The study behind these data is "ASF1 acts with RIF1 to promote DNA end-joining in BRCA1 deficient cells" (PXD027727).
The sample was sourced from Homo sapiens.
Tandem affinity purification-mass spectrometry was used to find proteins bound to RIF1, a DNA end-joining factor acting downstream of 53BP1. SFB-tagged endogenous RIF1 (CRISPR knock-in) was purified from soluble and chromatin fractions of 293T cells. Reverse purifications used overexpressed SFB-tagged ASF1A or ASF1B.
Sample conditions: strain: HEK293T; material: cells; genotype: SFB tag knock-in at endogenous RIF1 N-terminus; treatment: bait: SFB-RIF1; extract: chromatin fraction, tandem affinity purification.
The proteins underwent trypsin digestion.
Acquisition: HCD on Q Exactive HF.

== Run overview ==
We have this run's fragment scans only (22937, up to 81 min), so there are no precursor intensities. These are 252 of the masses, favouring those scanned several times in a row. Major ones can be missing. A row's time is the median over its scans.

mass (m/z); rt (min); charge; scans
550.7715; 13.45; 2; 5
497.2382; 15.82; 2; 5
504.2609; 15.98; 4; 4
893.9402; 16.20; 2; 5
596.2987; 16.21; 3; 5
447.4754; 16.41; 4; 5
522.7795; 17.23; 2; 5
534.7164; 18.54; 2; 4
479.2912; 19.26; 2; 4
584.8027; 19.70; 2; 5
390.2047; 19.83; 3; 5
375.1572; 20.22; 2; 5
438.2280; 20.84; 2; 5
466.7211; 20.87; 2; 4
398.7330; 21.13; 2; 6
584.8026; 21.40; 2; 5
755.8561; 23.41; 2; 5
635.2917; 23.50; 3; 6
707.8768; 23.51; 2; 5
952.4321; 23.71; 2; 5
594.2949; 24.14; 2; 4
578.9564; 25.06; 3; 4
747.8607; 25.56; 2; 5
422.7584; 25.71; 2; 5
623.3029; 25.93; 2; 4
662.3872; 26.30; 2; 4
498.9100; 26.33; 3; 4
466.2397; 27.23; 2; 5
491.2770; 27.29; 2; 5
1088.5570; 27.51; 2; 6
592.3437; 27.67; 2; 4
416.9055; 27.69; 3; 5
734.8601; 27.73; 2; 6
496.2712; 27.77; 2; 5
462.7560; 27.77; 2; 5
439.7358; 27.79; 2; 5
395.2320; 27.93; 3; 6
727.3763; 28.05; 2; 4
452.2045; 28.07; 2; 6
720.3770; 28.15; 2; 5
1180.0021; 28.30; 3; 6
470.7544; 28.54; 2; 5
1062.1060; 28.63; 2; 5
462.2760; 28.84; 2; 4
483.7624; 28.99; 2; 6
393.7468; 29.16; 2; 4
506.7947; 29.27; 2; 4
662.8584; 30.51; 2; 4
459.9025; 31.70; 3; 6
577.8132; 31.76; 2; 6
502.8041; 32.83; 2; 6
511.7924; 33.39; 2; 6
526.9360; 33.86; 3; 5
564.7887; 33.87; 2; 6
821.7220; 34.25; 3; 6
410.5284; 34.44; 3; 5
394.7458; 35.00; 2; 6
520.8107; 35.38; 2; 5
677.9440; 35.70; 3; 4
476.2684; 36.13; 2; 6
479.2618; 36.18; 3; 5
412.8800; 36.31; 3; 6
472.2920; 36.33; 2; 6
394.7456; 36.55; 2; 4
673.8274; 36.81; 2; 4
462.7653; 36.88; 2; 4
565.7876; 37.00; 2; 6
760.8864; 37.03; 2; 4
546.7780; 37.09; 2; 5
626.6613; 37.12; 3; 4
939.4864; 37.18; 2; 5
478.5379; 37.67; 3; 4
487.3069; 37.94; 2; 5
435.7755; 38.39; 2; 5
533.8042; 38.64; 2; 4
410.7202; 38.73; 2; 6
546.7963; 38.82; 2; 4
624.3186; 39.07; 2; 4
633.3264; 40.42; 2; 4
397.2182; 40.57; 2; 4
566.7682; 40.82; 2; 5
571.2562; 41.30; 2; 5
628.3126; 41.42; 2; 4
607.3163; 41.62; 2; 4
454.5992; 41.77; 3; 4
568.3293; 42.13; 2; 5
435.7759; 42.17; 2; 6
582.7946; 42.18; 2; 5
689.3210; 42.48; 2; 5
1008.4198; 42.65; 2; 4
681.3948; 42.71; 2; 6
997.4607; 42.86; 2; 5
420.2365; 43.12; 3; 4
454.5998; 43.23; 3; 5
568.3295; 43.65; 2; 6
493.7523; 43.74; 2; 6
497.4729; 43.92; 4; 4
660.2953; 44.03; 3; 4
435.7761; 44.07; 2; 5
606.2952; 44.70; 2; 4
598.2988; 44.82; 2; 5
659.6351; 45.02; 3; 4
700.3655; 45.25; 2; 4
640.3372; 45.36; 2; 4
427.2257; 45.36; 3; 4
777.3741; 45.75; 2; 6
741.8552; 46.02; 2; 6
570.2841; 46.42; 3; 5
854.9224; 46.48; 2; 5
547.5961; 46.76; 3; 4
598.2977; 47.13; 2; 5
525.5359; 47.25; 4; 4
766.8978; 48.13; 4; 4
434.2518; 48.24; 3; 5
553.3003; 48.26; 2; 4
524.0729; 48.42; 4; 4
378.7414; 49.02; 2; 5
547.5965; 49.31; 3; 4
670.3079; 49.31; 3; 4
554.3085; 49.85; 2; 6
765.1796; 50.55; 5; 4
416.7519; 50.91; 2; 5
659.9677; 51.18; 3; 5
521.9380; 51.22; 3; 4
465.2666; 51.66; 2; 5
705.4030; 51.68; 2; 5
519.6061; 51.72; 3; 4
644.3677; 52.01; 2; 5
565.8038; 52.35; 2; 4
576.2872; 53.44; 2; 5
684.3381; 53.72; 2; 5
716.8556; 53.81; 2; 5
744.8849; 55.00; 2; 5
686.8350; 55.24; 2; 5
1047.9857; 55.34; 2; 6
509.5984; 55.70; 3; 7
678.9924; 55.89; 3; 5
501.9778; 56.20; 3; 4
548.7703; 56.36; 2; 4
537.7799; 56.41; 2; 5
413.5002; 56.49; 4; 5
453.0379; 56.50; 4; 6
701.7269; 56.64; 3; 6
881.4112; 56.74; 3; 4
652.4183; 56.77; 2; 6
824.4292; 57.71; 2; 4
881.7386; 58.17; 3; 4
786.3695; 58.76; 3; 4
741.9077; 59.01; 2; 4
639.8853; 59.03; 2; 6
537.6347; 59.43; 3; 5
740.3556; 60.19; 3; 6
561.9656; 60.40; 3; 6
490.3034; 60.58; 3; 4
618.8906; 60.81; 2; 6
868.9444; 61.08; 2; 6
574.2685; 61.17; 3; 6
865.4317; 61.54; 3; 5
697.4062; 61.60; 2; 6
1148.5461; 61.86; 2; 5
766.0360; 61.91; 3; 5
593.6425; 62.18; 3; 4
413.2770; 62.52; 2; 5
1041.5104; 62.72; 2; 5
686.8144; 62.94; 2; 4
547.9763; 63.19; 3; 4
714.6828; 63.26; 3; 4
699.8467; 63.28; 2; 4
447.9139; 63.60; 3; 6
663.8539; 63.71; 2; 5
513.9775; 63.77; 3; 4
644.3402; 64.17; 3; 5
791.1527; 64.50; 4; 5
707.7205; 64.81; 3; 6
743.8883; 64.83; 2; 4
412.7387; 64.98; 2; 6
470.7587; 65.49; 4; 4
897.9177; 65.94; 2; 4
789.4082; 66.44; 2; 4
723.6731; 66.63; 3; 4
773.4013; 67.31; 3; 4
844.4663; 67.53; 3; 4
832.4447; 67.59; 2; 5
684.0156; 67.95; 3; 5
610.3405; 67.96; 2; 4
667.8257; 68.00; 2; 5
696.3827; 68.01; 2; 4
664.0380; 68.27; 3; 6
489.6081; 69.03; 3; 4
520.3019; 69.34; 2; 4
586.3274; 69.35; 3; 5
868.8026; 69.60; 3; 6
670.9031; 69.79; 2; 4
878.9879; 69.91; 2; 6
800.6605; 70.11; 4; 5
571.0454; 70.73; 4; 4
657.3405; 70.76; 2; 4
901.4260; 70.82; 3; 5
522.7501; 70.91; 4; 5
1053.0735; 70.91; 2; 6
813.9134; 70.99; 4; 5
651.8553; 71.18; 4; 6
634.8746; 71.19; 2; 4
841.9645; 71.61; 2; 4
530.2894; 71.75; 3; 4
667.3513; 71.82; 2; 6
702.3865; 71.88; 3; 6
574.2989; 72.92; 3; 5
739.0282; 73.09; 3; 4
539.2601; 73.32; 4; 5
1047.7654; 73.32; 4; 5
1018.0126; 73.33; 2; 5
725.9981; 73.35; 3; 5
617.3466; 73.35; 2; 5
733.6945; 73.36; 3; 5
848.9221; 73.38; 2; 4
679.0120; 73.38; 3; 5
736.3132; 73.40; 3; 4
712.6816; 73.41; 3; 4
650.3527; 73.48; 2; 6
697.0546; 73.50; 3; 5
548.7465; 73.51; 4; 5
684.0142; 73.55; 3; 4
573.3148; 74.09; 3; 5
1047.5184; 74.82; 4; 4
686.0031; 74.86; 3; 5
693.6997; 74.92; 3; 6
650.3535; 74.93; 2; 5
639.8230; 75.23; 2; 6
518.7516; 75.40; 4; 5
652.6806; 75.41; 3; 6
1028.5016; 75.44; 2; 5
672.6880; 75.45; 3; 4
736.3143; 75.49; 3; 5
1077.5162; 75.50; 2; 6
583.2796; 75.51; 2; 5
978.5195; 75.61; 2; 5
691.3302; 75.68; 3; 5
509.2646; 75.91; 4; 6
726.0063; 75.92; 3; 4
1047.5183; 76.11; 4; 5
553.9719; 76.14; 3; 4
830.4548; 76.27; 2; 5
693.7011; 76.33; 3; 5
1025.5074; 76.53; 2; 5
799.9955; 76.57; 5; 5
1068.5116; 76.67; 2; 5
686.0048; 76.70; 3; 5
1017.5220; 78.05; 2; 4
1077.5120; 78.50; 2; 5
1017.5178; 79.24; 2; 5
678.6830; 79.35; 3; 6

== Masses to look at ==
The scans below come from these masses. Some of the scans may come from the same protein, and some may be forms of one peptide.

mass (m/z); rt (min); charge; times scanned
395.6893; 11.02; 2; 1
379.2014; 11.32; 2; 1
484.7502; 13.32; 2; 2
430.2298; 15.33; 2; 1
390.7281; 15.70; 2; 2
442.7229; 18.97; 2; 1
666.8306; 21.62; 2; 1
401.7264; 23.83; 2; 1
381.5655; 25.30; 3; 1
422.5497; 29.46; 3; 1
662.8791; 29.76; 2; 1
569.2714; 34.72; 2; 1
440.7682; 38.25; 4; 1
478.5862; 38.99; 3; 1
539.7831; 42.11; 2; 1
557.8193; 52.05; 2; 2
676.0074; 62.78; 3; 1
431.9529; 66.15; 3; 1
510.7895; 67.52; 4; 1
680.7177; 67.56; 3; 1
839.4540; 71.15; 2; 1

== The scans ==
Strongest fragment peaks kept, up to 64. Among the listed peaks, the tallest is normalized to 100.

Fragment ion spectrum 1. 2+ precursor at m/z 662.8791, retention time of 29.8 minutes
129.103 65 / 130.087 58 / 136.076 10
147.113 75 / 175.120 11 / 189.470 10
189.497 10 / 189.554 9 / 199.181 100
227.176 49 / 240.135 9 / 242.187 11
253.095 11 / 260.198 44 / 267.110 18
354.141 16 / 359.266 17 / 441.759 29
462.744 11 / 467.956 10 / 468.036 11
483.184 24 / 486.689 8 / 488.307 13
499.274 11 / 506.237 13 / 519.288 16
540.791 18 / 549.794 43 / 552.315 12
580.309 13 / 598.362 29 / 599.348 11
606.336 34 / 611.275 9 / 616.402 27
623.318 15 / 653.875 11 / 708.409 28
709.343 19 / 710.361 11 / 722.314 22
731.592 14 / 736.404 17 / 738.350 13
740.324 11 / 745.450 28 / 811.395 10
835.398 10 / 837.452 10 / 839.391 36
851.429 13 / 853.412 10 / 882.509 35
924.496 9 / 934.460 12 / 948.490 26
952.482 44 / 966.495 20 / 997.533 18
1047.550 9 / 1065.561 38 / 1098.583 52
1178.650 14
Peak annotations: y1 +K at 147.113, y2 +L at 260.198, y4 +DL at 488.307, y6 +KE at 745.450, b5 at 580.309, b6 +K at 708.409, b7 +E at 837.452, b8 +D at 952.482, b9 +L at 1065.561, b10 +L at 1178.650, y1-H2O at 129.103, y1-NH3 at 130.087, y2-H2O at 242.187, y5-H2O at 599.348, b8-H2O at 934.460, b9-H2O at 1047.550, a5 at 552.315, p-H2O++ at 653.875
Peptide call: QPEKPKEDLLK, near certain
From: Protein FAM83B (FAM83B, Q5T0W9)

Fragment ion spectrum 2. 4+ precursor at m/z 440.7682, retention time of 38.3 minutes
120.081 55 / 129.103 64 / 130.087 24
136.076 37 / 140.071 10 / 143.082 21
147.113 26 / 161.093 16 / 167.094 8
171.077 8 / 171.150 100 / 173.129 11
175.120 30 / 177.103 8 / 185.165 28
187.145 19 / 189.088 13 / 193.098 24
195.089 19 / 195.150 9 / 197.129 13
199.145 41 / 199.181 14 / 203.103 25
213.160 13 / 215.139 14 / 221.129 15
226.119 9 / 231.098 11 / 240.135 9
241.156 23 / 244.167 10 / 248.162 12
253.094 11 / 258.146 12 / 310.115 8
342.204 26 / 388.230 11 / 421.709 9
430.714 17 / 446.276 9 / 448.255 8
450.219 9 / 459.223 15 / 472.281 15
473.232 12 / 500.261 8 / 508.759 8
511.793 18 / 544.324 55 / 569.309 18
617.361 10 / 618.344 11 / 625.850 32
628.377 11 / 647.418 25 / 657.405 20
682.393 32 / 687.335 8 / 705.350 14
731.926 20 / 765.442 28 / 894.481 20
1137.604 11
Peak annotations: y1 +K at 147.113, y4 +PVE at 472.281, y5 +R at 628.377, y6 +H at 765.442, y7 +E at 894.481, y8++ +K at 511.793, y9 +D at 1137.604, y9++ at 569.309, y10++ +L at 625.850, y11++ +I at 682.393, y12++ +V at 731.926, b2 +VV at 199.145, y1-H2O at 129.103, y1-NH3 at 130.087, y2-H2O at 258.146, a2 at 171.150, int ILD at 342.204
Peptide call: VVVVILDKEHRPVEK, near certain
From: Mitotic spindle assembly checkpoint protein MAD2B (MAD2L2, Q9UI95)

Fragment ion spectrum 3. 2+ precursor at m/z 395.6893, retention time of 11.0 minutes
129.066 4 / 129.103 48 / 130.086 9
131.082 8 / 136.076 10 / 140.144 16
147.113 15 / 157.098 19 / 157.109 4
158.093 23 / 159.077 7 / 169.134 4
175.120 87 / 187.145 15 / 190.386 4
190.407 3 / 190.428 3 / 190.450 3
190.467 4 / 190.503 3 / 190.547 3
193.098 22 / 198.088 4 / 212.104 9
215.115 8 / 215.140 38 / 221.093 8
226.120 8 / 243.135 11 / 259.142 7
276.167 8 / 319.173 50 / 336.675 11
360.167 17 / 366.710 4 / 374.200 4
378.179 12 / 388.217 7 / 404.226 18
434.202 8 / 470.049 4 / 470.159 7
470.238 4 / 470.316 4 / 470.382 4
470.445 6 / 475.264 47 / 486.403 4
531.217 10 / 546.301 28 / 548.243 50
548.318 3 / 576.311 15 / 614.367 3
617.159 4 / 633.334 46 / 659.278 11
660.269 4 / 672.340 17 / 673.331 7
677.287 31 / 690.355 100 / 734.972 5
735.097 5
Peak annotations: y1 +R at 175.120, y3 +GS at 319.173, y4 +D at 434.202, y5 +N at 548.243, y6 +E at 677.287, b2 +LE at 243.135, y1-H2O at 157.109, y1-NH3 at 158.093, y5-NH3 at 531.217, y6-H2O at 659.278, a2 at 215.140
Peptide call: LENDGSR, near certain
From: Nuclear pore complex protein Nup93 (NUP93, Q8N1F7)
Likely co-fragmented peptide: VGSAAQTR, 2+, precursor 395.21. Ions: b2 at 157.098, y2 at 276.167, y3 at 404.226, y4 at 475.264, y5 at 546.301, y6 at 633.334, y7 at 690.355

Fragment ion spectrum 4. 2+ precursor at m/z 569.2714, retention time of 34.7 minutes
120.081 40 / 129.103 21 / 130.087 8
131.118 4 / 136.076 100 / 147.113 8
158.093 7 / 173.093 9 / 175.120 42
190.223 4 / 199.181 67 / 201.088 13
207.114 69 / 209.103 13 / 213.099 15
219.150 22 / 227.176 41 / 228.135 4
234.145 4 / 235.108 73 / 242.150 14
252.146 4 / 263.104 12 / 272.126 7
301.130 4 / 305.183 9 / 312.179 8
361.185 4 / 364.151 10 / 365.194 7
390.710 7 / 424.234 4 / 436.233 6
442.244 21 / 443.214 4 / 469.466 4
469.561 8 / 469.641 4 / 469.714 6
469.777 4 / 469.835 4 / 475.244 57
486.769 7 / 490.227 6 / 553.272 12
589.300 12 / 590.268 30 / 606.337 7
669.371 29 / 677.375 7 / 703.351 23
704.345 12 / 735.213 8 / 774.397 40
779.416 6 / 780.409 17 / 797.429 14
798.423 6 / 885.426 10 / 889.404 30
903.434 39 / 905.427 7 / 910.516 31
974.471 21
Peak annotations: y1 +R at 175.120, y2 +H at 312.179, y3 +Y at 475.244, y4 +D at 590.268, y5 +L at 703.351, y6 +A at 774.397, y7 +E at 903.434, y8 +A at 974.471, b2 +YA at 235.108, b3 +E at 364.151, y1-NH3 at 158.093, y7-H2O at 885.426, y7-H2O++ at 443.214, a2 at 207.114, int AE-CO at 173.093, int AE at 201.088, int AEA at 272.126, int YH at 301.130, immonium Y at 136.076
Peptide call: YAEALDYHR, near certain
From: Cell division cycle protein 16 homolog (CDC16, Q13042)

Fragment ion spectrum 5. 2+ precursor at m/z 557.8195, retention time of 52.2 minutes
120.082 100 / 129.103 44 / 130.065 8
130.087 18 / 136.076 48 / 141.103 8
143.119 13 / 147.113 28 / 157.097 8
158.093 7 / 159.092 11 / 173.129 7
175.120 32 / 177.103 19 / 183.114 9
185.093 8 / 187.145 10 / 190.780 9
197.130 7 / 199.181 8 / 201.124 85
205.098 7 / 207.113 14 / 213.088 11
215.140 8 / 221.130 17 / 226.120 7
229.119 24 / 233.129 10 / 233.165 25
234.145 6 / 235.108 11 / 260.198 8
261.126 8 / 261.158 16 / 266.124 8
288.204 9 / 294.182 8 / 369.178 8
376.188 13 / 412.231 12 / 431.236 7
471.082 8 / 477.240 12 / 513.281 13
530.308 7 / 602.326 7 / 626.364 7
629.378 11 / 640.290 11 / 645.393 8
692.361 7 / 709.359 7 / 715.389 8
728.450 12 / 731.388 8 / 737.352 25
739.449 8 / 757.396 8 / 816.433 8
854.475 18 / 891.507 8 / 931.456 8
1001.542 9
Peak annotations: y1 +K at 147.113, y3 +HQ at 412.231, y4 +T at 513.281, y5 +I at 626.364, y6 +L at 739.449, y7 +D at 854.475, y8 +F at 1001.542, b2 +IF at 261.158, b3 +D at 376.188, y1-H2O at 129.103, y1-NH3 at 130.087, a2 at 233.165, immonium F at 120.082
Peptide call: IFDLITHQK, near certain
From: Zinc finger homeobox protein 4 (ZFHX4, Q86UP3)

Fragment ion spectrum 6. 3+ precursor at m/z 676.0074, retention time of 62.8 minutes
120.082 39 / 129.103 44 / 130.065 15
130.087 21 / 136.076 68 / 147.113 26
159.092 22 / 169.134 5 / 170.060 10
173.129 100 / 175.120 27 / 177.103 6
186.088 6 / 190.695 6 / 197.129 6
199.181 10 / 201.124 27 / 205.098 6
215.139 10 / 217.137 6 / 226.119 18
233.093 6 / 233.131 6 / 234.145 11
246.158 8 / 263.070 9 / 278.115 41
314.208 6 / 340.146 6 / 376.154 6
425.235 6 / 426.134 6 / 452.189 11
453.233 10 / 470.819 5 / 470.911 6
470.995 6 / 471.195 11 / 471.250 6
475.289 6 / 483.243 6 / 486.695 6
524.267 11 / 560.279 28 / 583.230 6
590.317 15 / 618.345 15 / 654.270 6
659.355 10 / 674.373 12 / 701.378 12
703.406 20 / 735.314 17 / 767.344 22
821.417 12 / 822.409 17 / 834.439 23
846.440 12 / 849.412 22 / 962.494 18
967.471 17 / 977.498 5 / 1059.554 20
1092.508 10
Peak annotations: y1 +K at 147.113, y2 +S at 234.145, y4 +QL at 475.289, y5 +D at 590.317, y6 +L at 703.406, y7 +M at 834.439, y8 +Q at 962.494, y9 +P at 1059.554, b2 +SI at 201.124, b3 +L at 314.208, b9 at 967.471, y1-H2O at 129.103, y1-NH3 at 130.087, a2 at 173.129, int AMH at 340.146, int HAQD at 452.189, int LAMH at 453.233
Peptide call: SILAMHAQDPQMLDQLSK, near certain
From: LIM domain-binding protein 1 (LDB1, Q86U70)

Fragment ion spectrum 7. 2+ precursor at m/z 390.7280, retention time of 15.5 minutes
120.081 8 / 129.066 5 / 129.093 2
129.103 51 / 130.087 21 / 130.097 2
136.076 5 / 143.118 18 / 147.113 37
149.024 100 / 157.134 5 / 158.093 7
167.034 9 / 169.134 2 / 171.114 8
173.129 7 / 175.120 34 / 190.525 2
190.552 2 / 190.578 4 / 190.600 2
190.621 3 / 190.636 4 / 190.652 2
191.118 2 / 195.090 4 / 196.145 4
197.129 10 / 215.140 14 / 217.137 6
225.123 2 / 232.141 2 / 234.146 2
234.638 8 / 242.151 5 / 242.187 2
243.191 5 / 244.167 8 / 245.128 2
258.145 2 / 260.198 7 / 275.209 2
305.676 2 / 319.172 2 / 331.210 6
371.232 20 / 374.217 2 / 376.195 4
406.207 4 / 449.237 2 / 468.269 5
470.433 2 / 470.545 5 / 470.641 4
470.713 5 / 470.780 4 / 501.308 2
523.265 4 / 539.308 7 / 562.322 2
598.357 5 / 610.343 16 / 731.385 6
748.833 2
Peak annotations: y1 +R at 175.120, y3 +GV at 331.210, y4 +H at 468.269, y4++ at 234.638, y5 +A at 539.308, y6 +A at 610.343, y6++ at 305.676, b2 +GI at 171.114, b3 +A at 242.151, y1-NH3 at 158.093, a2 at 143.118
Peptide call: GIAAHGVR, near certain
From: Integrator complex subunit 7 (INTS7, Q9NVH2)

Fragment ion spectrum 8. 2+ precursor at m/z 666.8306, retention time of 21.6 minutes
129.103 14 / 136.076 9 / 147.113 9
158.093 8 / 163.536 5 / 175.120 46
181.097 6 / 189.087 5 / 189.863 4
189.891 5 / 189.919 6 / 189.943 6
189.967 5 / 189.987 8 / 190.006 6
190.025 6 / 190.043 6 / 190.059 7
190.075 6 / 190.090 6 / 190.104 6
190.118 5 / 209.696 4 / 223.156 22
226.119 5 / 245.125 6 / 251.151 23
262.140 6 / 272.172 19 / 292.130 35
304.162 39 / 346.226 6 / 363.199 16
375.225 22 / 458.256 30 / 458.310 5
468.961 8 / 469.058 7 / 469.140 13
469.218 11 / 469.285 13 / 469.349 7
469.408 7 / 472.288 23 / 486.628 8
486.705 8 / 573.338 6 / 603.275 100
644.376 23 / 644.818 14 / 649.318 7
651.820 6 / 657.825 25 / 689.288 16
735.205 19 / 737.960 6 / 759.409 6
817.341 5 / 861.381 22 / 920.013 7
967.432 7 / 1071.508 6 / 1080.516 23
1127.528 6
Peak annotations: y1 +R at 175.120, y4 +PLS at 472.288, y5 +T at 573.338, y6 +A at 644.376, y7 +D at 759.409, y8++ +R at 458.256, b2 +ST at 189.087, b6 at 689.288, b8 +AT at 861.381, b10 +PL at 1071.508, y1-NH3 at 158.093, y2-NH3 at 245.125, p-H2O++ at 657.825
Peptide call: STNDRDATPLSR, near certain
From: Nucleosome-remodeling factor subunit BPTF (BPTF, Q12830)

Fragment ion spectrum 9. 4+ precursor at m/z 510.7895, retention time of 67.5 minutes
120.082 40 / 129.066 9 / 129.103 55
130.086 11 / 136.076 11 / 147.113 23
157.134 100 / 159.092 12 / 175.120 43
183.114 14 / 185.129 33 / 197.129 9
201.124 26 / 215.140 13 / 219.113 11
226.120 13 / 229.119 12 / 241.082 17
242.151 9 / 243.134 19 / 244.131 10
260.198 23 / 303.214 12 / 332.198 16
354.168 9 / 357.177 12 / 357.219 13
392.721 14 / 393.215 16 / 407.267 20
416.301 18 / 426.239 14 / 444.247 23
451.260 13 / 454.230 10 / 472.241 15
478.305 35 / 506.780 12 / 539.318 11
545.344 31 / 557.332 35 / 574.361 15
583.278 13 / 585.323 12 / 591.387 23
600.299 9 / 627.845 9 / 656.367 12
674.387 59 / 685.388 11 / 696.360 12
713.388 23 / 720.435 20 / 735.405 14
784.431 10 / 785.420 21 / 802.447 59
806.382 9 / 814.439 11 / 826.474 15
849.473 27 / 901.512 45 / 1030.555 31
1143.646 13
Peak annotations: y1 +R at 175.120, y2 +K at 303.214, y3 +L at 416.301, y4 +E at 545.344, y5 +E at 674.387, y6 +Q at 802.447, y7 +V at 901.512, y7++ at 451.260, y8 +E at 1030.555, y9 +I at 1143.646, b2 +AL at 185.129, b6 at 656.367, y6-H2O at 784.431, y6-NH3 at 785.420, y6-H2O++ at 392.721, y6-NH3++ at 393.215, y8-H2O++ at 506.780, y10-NH3++ at 627.845, a2 at 157.134, int LD-CO at 201.124, int IE-CO at 215.140, int LD at 229.119, int LQ at 242.151, int IE at 243.134, int DK at 244.131, int DLQ at 357.177, int LDKD at 472.241
Peptide call: ALLDKDLQIEVQEELKR, near certain
From: Nucleosome-remodeling factor subunit BPTF (BPTF, Q12830)

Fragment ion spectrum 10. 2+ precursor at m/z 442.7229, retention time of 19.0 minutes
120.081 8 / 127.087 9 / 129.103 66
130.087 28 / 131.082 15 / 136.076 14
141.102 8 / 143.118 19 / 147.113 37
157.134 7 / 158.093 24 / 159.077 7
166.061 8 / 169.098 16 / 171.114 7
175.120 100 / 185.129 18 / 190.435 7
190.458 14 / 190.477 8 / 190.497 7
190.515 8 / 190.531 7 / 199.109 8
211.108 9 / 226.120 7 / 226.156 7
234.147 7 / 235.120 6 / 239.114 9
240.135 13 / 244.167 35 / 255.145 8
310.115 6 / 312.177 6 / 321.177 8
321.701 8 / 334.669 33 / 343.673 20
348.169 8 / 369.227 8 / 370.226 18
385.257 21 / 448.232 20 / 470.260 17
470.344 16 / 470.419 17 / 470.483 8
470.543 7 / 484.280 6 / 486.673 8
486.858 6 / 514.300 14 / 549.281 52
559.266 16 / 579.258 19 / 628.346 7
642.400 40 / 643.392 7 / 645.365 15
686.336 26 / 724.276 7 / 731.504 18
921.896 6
Peak annotations: y1 +R at 175.120, y3 +WS at 448.232, y4 +T at 549.281, y5 +H at 686.336, y5++ at 343.673, b2 +TP at 199.109, y1-NH3 at 158.093, y5-H2O++ at 334.669, a2 at 171.114
Peptide call: TPHTWSR, very likely
From: Integrator complex subunit 7 (INTS7, Q9NVH2)

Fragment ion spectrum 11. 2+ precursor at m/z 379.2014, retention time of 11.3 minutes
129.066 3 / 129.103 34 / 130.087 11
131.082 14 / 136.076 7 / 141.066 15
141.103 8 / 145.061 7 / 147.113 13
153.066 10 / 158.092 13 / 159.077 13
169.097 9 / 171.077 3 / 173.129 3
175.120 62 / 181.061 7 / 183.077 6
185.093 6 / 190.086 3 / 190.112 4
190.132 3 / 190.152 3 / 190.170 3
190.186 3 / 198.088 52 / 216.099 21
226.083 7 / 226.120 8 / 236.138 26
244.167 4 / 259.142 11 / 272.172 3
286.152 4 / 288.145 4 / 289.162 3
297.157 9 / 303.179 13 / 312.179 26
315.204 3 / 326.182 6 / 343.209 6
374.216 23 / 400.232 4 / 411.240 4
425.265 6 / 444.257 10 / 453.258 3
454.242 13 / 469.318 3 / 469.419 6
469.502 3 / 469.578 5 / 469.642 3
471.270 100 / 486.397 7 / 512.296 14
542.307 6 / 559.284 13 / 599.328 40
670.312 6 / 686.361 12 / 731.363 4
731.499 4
Peak annotations: y1 +R at 175.120, y3 +GA at 303.179, y4 +A at 374.216, y5 +P at 471.270, y5++ at 236.138, y6 +A at 542.307, y7 +G at 599.328, y8 +S at 686.361, b2 +AS at 159.077, b3 +G at 216.099, y1-NH3 at 158.092, y3-NH3 at 286.152, y5-NH3 at 454.242, b2-H2O at 141.066, b3-H2O at 198.088, a2 at 131.082, int GA at 129.066, int AP-CO at 141.103, int SG at 145.061, int AP at 169.097, int GAP at 226.120, int GAPA at 297.157
Peptide call: ASGAPAGAR, near certain
From: Nucleolar protein 14 (NOP14, P78316)

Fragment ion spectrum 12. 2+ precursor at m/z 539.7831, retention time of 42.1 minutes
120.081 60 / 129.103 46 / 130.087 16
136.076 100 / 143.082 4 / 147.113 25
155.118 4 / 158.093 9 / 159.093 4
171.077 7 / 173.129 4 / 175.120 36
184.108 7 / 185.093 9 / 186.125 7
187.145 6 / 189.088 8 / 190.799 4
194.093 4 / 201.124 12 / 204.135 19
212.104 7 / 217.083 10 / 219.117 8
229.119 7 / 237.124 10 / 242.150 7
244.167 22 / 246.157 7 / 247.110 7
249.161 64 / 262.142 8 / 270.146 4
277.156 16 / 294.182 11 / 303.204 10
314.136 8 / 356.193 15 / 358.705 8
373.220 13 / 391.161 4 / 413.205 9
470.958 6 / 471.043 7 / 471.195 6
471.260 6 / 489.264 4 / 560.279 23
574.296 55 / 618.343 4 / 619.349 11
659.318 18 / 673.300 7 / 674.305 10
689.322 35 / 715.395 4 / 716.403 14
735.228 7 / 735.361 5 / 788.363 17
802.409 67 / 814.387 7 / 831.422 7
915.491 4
Peak annotations: y1 +R at 175.120, y3 +PT at 373.220, y5 +SN at 574.296, y6 +D at 689.322, y7 +L at 802.409, y8 +L at 915.491, b2 +YL at 277.156, y1-NH3 at 158.093, y3-NH3 at 356.193, a2 at 249.161, int NP-CO at 184.108, int LD-CO at 201.124, int NP at 212.104, int LD at 229.119, immonium Y at 136.076
Peptide call: YLLDSNPTR, near certain
From: Zinc finger homeobox protein 4 (ZFHX4, Q86UP3) (or a close relative)

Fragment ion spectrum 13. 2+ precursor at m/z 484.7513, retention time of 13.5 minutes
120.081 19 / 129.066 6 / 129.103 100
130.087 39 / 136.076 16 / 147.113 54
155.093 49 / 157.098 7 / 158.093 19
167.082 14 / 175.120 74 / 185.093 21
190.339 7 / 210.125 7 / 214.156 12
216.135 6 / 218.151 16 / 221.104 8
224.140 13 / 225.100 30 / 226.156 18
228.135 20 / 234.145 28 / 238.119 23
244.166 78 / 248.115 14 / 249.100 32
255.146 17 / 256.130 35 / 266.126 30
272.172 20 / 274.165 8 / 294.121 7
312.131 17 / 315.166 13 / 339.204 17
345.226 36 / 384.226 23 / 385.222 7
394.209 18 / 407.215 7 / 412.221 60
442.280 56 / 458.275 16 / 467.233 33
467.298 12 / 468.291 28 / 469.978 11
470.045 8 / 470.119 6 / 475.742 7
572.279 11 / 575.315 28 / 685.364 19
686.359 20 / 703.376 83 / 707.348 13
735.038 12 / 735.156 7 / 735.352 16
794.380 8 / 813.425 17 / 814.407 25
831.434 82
Peak annotations: y1 +R at 175.120, y3 +GL at 345.226, y5 +TE at 575.315, y6 +Q at 703.376, y7 +Q at 831.434, b2 +HQ at 266.126, b7 at 794.380, y1-NH3 at 158.093, y6-H2O at 685.364, y7-H2O at 813.425, y7-NH3 at 814.407, y7-H2O++ at 407.215, b2-NH3 at 249.100, p-H2O++ at 475.742
Peptide call: HQQTEGLR, near certain
From: Zinc finger homeobox protein 4 (ZFHX4, Q86UP3)

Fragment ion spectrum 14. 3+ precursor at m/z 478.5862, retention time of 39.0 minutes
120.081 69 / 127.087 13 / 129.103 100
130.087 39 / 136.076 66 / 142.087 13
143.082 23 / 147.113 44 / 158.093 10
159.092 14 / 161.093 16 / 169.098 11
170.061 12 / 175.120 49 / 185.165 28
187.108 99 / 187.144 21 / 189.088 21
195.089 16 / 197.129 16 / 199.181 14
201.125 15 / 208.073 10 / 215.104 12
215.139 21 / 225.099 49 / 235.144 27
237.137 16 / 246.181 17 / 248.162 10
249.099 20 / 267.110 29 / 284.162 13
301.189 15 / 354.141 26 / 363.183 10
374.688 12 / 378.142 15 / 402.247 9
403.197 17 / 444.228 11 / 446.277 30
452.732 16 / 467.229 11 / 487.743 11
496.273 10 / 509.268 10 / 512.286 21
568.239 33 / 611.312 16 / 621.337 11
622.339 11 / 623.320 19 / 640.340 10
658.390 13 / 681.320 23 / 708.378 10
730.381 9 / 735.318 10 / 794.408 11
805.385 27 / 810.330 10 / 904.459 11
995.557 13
Peak annotations: y1 +K at 147.113, y2 +V at 246.181, y4 +HE at 512.286, y5 +Q at 640.340, y8 +EII at 995.557, b2 +DV at 215.104, b5 +SHE at 568.239, b6 +I at 681.320, b7 +I at 794.408, y1-H2O at 129.103, y1-NH3 at 130.087, y5-H2O at 622.339, y5-NH3 at 623.320, b8-H2O at 904.459, b8-H2O++ at 452.732, a2 at 187.108, int SHE at 354.141, int SHEI at 467.229
Peptide call: DVSHEIIQHEVK, near certain
From: E3 ubiquitin-protein ligase RBBP6 (RBBP6, Q7Z6E9)

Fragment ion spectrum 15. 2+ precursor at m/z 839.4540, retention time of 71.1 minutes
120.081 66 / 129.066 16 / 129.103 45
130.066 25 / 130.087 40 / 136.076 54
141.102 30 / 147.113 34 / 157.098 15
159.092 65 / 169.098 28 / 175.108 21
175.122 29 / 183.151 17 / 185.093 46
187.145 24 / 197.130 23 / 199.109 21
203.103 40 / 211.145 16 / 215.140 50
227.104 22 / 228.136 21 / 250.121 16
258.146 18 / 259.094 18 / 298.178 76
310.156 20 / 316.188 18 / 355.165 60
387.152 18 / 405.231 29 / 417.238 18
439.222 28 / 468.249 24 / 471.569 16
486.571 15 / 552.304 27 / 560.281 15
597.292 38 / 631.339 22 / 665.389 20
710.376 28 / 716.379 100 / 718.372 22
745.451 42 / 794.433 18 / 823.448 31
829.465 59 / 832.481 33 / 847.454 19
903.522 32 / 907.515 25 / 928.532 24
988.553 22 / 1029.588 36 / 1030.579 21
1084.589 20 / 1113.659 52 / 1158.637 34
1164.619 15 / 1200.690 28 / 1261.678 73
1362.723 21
Peak annotations: y1 +K at 147.113, y3 +YE at 439.222, y4 +L at 552.304, y5 +I at 665.389, y6 +E at 794.433, y7 +L at 907.515, y9 +EQ at 1164.619, y10 +P at 1261.678, y10++ at 631.339, y11 +T at 1362.723, b2 +TT at 203.103, b3 +I at 316.188, b4 +T at 417.238, y1-H2O at 129.103, y1-NH3 at 130.087, y2-H2O at 258.146, b2-H2O at 185.093, b3-H2O at 298.178, a2 at 175.108, int PEQ at 355.165, int PEQL at 468.249, int PEQLE at 597.292, int PEQLEI at 710.376, immonium Y at 136.076
Peptide call: TTITPEQLEILYEK, near certain
From: Zinc finger homeobox protein 4 (ZFHX4, Q86UP3)

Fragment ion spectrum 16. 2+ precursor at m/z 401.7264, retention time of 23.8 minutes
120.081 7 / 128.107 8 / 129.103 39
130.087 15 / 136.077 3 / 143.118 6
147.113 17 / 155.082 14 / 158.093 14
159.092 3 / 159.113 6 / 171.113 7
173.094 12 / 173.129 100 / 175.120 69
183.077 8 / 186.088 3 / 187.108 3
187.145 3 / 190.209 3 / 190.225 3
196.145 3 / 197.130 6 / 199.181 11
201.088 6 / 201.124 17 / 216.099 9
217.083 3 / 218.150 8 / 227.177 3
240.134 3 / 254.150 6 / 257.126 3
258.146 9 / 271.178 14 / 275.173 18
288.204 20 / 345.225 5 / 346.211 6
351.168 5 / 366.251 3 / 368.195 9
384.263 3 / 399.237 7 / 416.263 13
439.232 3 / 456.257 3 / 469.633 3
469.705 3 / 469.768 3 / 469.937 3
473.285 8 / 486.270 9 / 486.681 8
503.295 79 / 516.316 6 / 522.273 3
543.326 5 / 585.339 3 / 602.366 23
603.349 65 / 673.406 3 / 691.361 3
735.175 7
Peak annotations: y1 +R at 175.120, y2 +L at 288.204, y3 +Q at 416.263, y4 +S at 503.295, y5 +V at 602.366, y6 +A at 673.406, b2 +EA at 201.088, y1-NH3 at 158.093, y2-NH3 at 271.178, y3-NH3 at 399.237, y4-NH3 at 486.270, y5-NH3 at 585.339, b2-H2O at 183.077, a2 at 173.094, int AVS-H2O at 240.134, int AVS at 258.146
Peptide call: EAVSQLR, near certain
From: Zinc finger protein 24 (ZNF24, P17028)
Likely co-fragmented peptide: TVSLGAGAK, 2+, precursor 402.24. Ions: y1 at 147.113, b2 at 201.124, y2 at 218.150, y3 at 275.173, y4 at 346.211, y6 at 516.316, y7 at 603.349

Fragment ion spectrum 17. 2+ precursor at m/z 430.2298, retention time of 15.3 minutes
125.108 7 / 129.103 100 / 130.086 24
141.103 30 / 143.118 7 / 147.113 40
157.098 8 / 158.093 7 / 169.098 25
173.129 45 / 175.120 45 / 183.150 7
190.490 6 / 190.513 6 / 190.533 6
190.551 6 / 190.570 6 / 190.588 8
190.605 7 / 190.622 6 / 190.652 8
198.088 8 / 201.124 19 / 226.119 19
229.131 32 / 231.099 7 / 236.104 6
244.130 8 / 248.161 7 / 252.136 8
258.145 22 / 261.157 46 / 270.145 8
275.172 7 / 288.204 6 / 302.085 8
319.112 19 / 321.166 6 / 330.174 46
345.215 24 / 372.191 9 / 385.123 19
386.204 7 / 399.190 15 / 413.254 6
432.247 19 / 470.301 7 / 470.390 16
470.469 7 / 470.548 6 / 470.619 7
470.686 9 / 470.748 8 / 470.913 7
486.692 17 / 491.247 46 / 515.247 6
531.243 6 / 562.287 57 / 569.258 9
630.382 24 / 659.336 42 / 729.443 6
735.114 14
Peak annotations: y1 +K at 147.113, y2 +N at 261.157, y4 +TE at 491.247, y5 +A at 562.287, y6 +P at 659.336, y6++ at 330.174, b2 +LS at 201.124, y1-H2O at 129.103, y1-NH3 at 130.086, y2-NH3 at 244.130, y3-H2O at 372.191, y6-H2O++ at 321.166, a2 at 173.129, int PAT-H2O at 252.136, int PAT at 270.145, int PATE at 399.190
Peptide call: LSPATENK, near certain
From: Nuclear pore complex protein Nup93 (NUP93, Q8N1F7)

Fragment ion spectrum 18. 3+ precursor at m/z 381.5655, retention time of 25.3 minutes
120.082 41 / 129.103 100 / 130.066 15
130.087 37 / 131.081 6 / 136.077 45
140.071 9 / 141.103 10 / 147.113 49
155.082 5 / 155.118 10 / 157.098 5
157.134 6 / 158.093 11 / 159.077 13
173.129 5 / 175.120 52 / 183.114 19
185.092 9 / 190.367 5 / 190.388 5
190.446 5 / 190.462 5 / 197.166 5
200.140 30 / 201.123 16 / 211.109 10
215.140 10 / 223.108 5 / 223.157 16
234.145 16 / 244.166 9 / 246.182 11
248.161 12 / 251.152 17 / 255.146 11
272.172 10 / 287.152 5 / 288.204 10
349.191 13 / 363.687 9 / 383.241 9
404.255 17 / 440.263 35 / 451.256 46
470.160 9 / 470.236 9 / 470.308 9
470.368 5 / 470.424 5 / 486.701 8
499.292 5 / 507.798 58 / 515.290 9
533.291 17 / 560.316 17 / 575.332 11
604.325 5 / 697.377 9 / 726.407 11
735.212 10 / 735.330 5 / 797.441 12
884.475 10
Peak annotations: y1 +R at 175.120, y2 +P at 272.172, y4 +PA at 440.263, y8++ at 451.256, y9++ +L at 507.798, y1-NH3 at 158.093, y2-NH3 at 255.146, y6-NH3 at 726.407, y7-NH3 at 797.441, y8-NH3 at 884.475, immonium F at 120.082
Peptide call: KLSAFRPAPR, very likely
From: Pyrroline-5-carboxylate reductase 1, mitochondrial (PYCR1, P32322)

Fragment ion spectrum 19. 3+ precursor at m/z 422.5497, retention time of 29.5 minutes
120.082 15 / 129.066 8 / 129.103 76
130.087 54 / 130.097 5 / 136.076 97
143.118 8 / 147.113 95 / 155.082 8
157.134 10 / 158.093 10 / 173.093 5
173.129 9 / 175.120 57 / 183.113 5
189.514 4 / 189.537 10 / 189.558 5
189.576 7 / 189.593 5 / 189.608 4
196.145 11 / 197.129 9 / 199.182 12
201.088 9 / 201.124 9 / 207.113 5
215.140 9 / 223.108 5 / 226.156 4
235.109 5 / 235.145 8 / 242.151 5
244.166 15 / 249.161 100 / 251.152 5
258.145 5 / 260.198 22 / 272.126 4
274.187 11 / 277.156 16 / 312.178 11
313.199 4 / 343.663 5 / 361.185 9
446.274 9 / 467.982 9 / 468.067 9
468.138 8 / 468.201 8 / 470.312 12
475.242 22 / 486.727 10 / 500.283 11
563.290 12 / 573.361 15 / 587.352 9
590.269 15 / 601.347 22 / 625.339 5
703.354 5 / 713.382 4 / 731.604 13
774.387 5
Relative to scan 4, the neutral mass is about 128.10 Da heavier. Recurring here: that scan's y1, y2, y3, y4, y5 and y6.
Peak annotations: y1 +R at 175.120, y2 +H at 312.178, y3 +Y at 475.242, y4 +D at 590.269, y5 +L at 703.354, y6 +A at 774.387, y1-NH3 at 158.093, int AEA at 272.126, immonium Y at 136.076
Peptide call: KYAEALDYHR, near certain
From: Cell division cycle protein 16 homolog (CDC16, Q13042)

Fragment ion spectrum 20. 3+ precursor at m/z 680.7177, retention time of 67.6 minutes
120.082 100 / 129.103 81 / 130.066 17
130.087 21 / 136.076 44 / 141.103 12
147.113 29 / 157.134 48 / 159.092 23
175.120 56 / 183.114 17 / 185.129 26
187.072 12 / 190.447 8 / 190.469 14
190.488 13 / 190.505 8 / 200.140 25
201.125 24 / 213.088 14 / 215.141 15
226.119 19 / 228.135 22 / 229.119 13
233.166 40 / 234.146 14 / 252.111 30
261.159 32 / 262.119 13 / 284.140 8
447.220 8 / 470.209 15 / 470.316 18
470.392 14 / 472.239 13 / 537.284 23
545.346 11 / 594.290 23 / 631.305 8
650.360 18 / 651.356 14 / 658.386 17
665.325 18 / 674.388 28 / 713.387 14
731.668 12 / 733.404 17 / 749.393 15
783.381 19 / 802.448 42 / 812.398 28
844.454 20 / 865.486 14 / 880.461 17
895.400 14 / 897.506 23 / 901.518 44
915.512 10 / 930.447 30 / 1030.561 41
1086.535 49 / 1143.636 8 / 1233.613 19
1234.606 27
Same neutral mass as scan 9, in a different charge state and at about the same time. Recurring here: that scan's b2, y1, y4, y5, y6, y7, y8 and y9.
Peak annotations: y1 +R at 175.120, y4 +ELK at 545.346, y5 +E at 674.388, y6 +Q at 802.448, y7 +V at 901.518, y8 +E at 1030.561, y9 +I at 1143.636, b2 +AL at 185.129, b8 at 897.506, y3-NH3++ at 200.140, a2 at 157.134
Peptide call: ALLDKDLQIEVQEELKR, near certain
From: Nucleosome-remodeling factor subunit BPTF (BPTF, Q12830)
Likely co-fragmented peptide: NHTLALTETGSVFAFGENK, 3+, precursor 679.34. Ions: y1 at 147.113, b2 at 252.111, y2 at 261.159, y4 at 447.220, b5 at 537.284, y5 at 594.290, y7 at 812.398, b8 at 880.461

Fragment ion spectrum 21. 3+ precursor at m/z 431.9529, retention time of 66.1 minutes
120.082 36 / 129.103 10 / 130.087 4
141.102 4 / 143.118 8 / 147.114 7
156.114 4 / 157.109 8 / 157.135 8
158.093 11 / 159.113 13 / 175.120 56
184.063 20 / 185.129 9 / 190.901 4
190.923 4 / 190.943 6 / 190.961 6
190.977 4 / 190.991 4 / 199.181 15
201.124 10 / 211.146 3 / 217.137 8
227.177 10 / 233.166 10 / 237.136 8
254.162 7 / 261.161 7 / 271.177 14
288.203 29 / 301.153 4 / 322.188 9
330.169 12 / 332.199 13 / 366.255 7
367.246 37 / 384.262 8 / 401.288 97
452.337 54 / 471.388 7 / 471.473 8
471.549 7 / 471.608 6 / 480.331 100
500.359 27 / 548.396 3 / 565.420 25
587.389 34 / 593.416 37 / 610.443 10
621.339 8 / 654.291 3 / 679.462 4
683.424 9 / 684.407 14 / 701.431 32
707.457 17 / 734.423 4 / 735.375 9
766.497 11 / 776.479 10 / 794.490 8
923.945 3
Peak annotations: y1 +R at 175.120, y2 +L at 288.203, y3 +L at 401.288, y4 +V at 500.359, y5 +S at 587.389, y6 +N at 701.431, b2 +RP at 254.162, b3 +L at 367.246, b4 +L at 480.331, b5 +L at 593.416, b6 +N at 707.457, b7 +S at 794.490, y1-H2O at 157.109, y1-NH3 at 158.093, y2-NH3 at 271.177, y3-NH3 at 384.262, y6-H2O at 683.424, y6-NH3 at 684.407, b2-NH3 at 237.136, b7-H2O at 776.479, a4 at 452.337, a5 at 565.420, a6 at 679.462, a7 at 766.497, int LL-CO at 199.181, int PL at 211.146, int LL at 227.177, int NSV at 301.153
Peptide call: RPLLLNSVLLR, near certain
From: Pre-mRNA-splicing factor SYF1 (XAB2, Q9HCS7)

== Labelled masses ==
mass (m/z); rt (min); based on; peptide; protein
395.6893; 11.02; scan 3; LENDGSR; NUP93
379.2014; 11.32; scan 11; ASGAPAGAR; NOP14
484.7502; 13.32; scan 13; HQQTEGLR; ZFHX4
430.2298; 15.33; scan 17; LSPATENK; NUP93
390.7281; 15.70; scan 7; GIAAHGVR; INTS7
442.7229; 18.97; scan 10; TPHTWSR; INTS7
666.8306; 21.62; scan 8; STNDRDATPLSR; BPTF
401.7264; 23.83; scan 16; EAVSQLR; ZNF24
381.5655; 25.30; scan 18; KLSAFRPAPR; PYCR1
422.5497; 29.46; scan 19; KYAEALDYHR; CDC16
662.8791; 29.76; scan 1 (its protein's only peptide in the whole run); QPEKPKEDLLK; FAM83B (rests on one peptide)
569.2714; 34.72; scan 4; YAEALDYHR; CDC16
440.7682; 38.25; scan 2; VVVVILDKEHRPVEK; MAD2L2
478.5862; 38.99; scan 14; DVSHEIIQHEVK; RBBP6
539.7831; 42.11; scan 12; YLLDSNPTR; ZFHX4 (or a close relative)
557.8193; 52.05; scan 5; IFDLITHQK; ZFHX4
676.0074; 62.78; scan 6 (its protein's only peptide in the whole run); SILAMHAQDPQMLDQLSK; LDB1 (rests on one peptide)
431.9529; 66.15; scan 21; RPLLLNSVLLR; XAB2
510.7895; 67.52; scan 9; ALLDKDLQIEVQEELKR; BPTF
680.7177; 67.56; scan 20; ALLDKDLQIEVQEELKR; BPTF
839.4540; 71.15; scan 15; TTITPEQLEILYEK; ZFHX4

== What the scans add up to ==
- Scans 3 and 17: 2 peptides of Nuclear pore complex protein Nup93 (NUP93, Q8N1F7). These scans cover residues 363-370 and 587-593 of its 819 residues.
- Scans 4 and 19: 2 peptides of Cell division cycle protein 16 homolog (CDC16, Q13042). These scans cover residues 460-469 of its 620 residues.
- Scans 5, 12, 13 and 15: 4 peptides of Zinc finger homeobox protein 4 (ZFHX4, Q86UP3). These scans cover residues 1045-1052, 2279-2287 and 2565-2587 of its 3567 residues. 1 of the peptides could also come from a close relative.
- Scans 7 and 10: 2 peptides of Integrator complex subunit 7 (INTS7, Q9NVH2). These scans cover residues 283-289 and 358-365 of its 962 residues.
- Scans 8, 9 and 20: 2 peptides of Nucleosome-remodeling factor subunit BPTF (BPTF, Q12830). These scans cover residues 1386-1397 and 2757-2773 of its 3046 residues.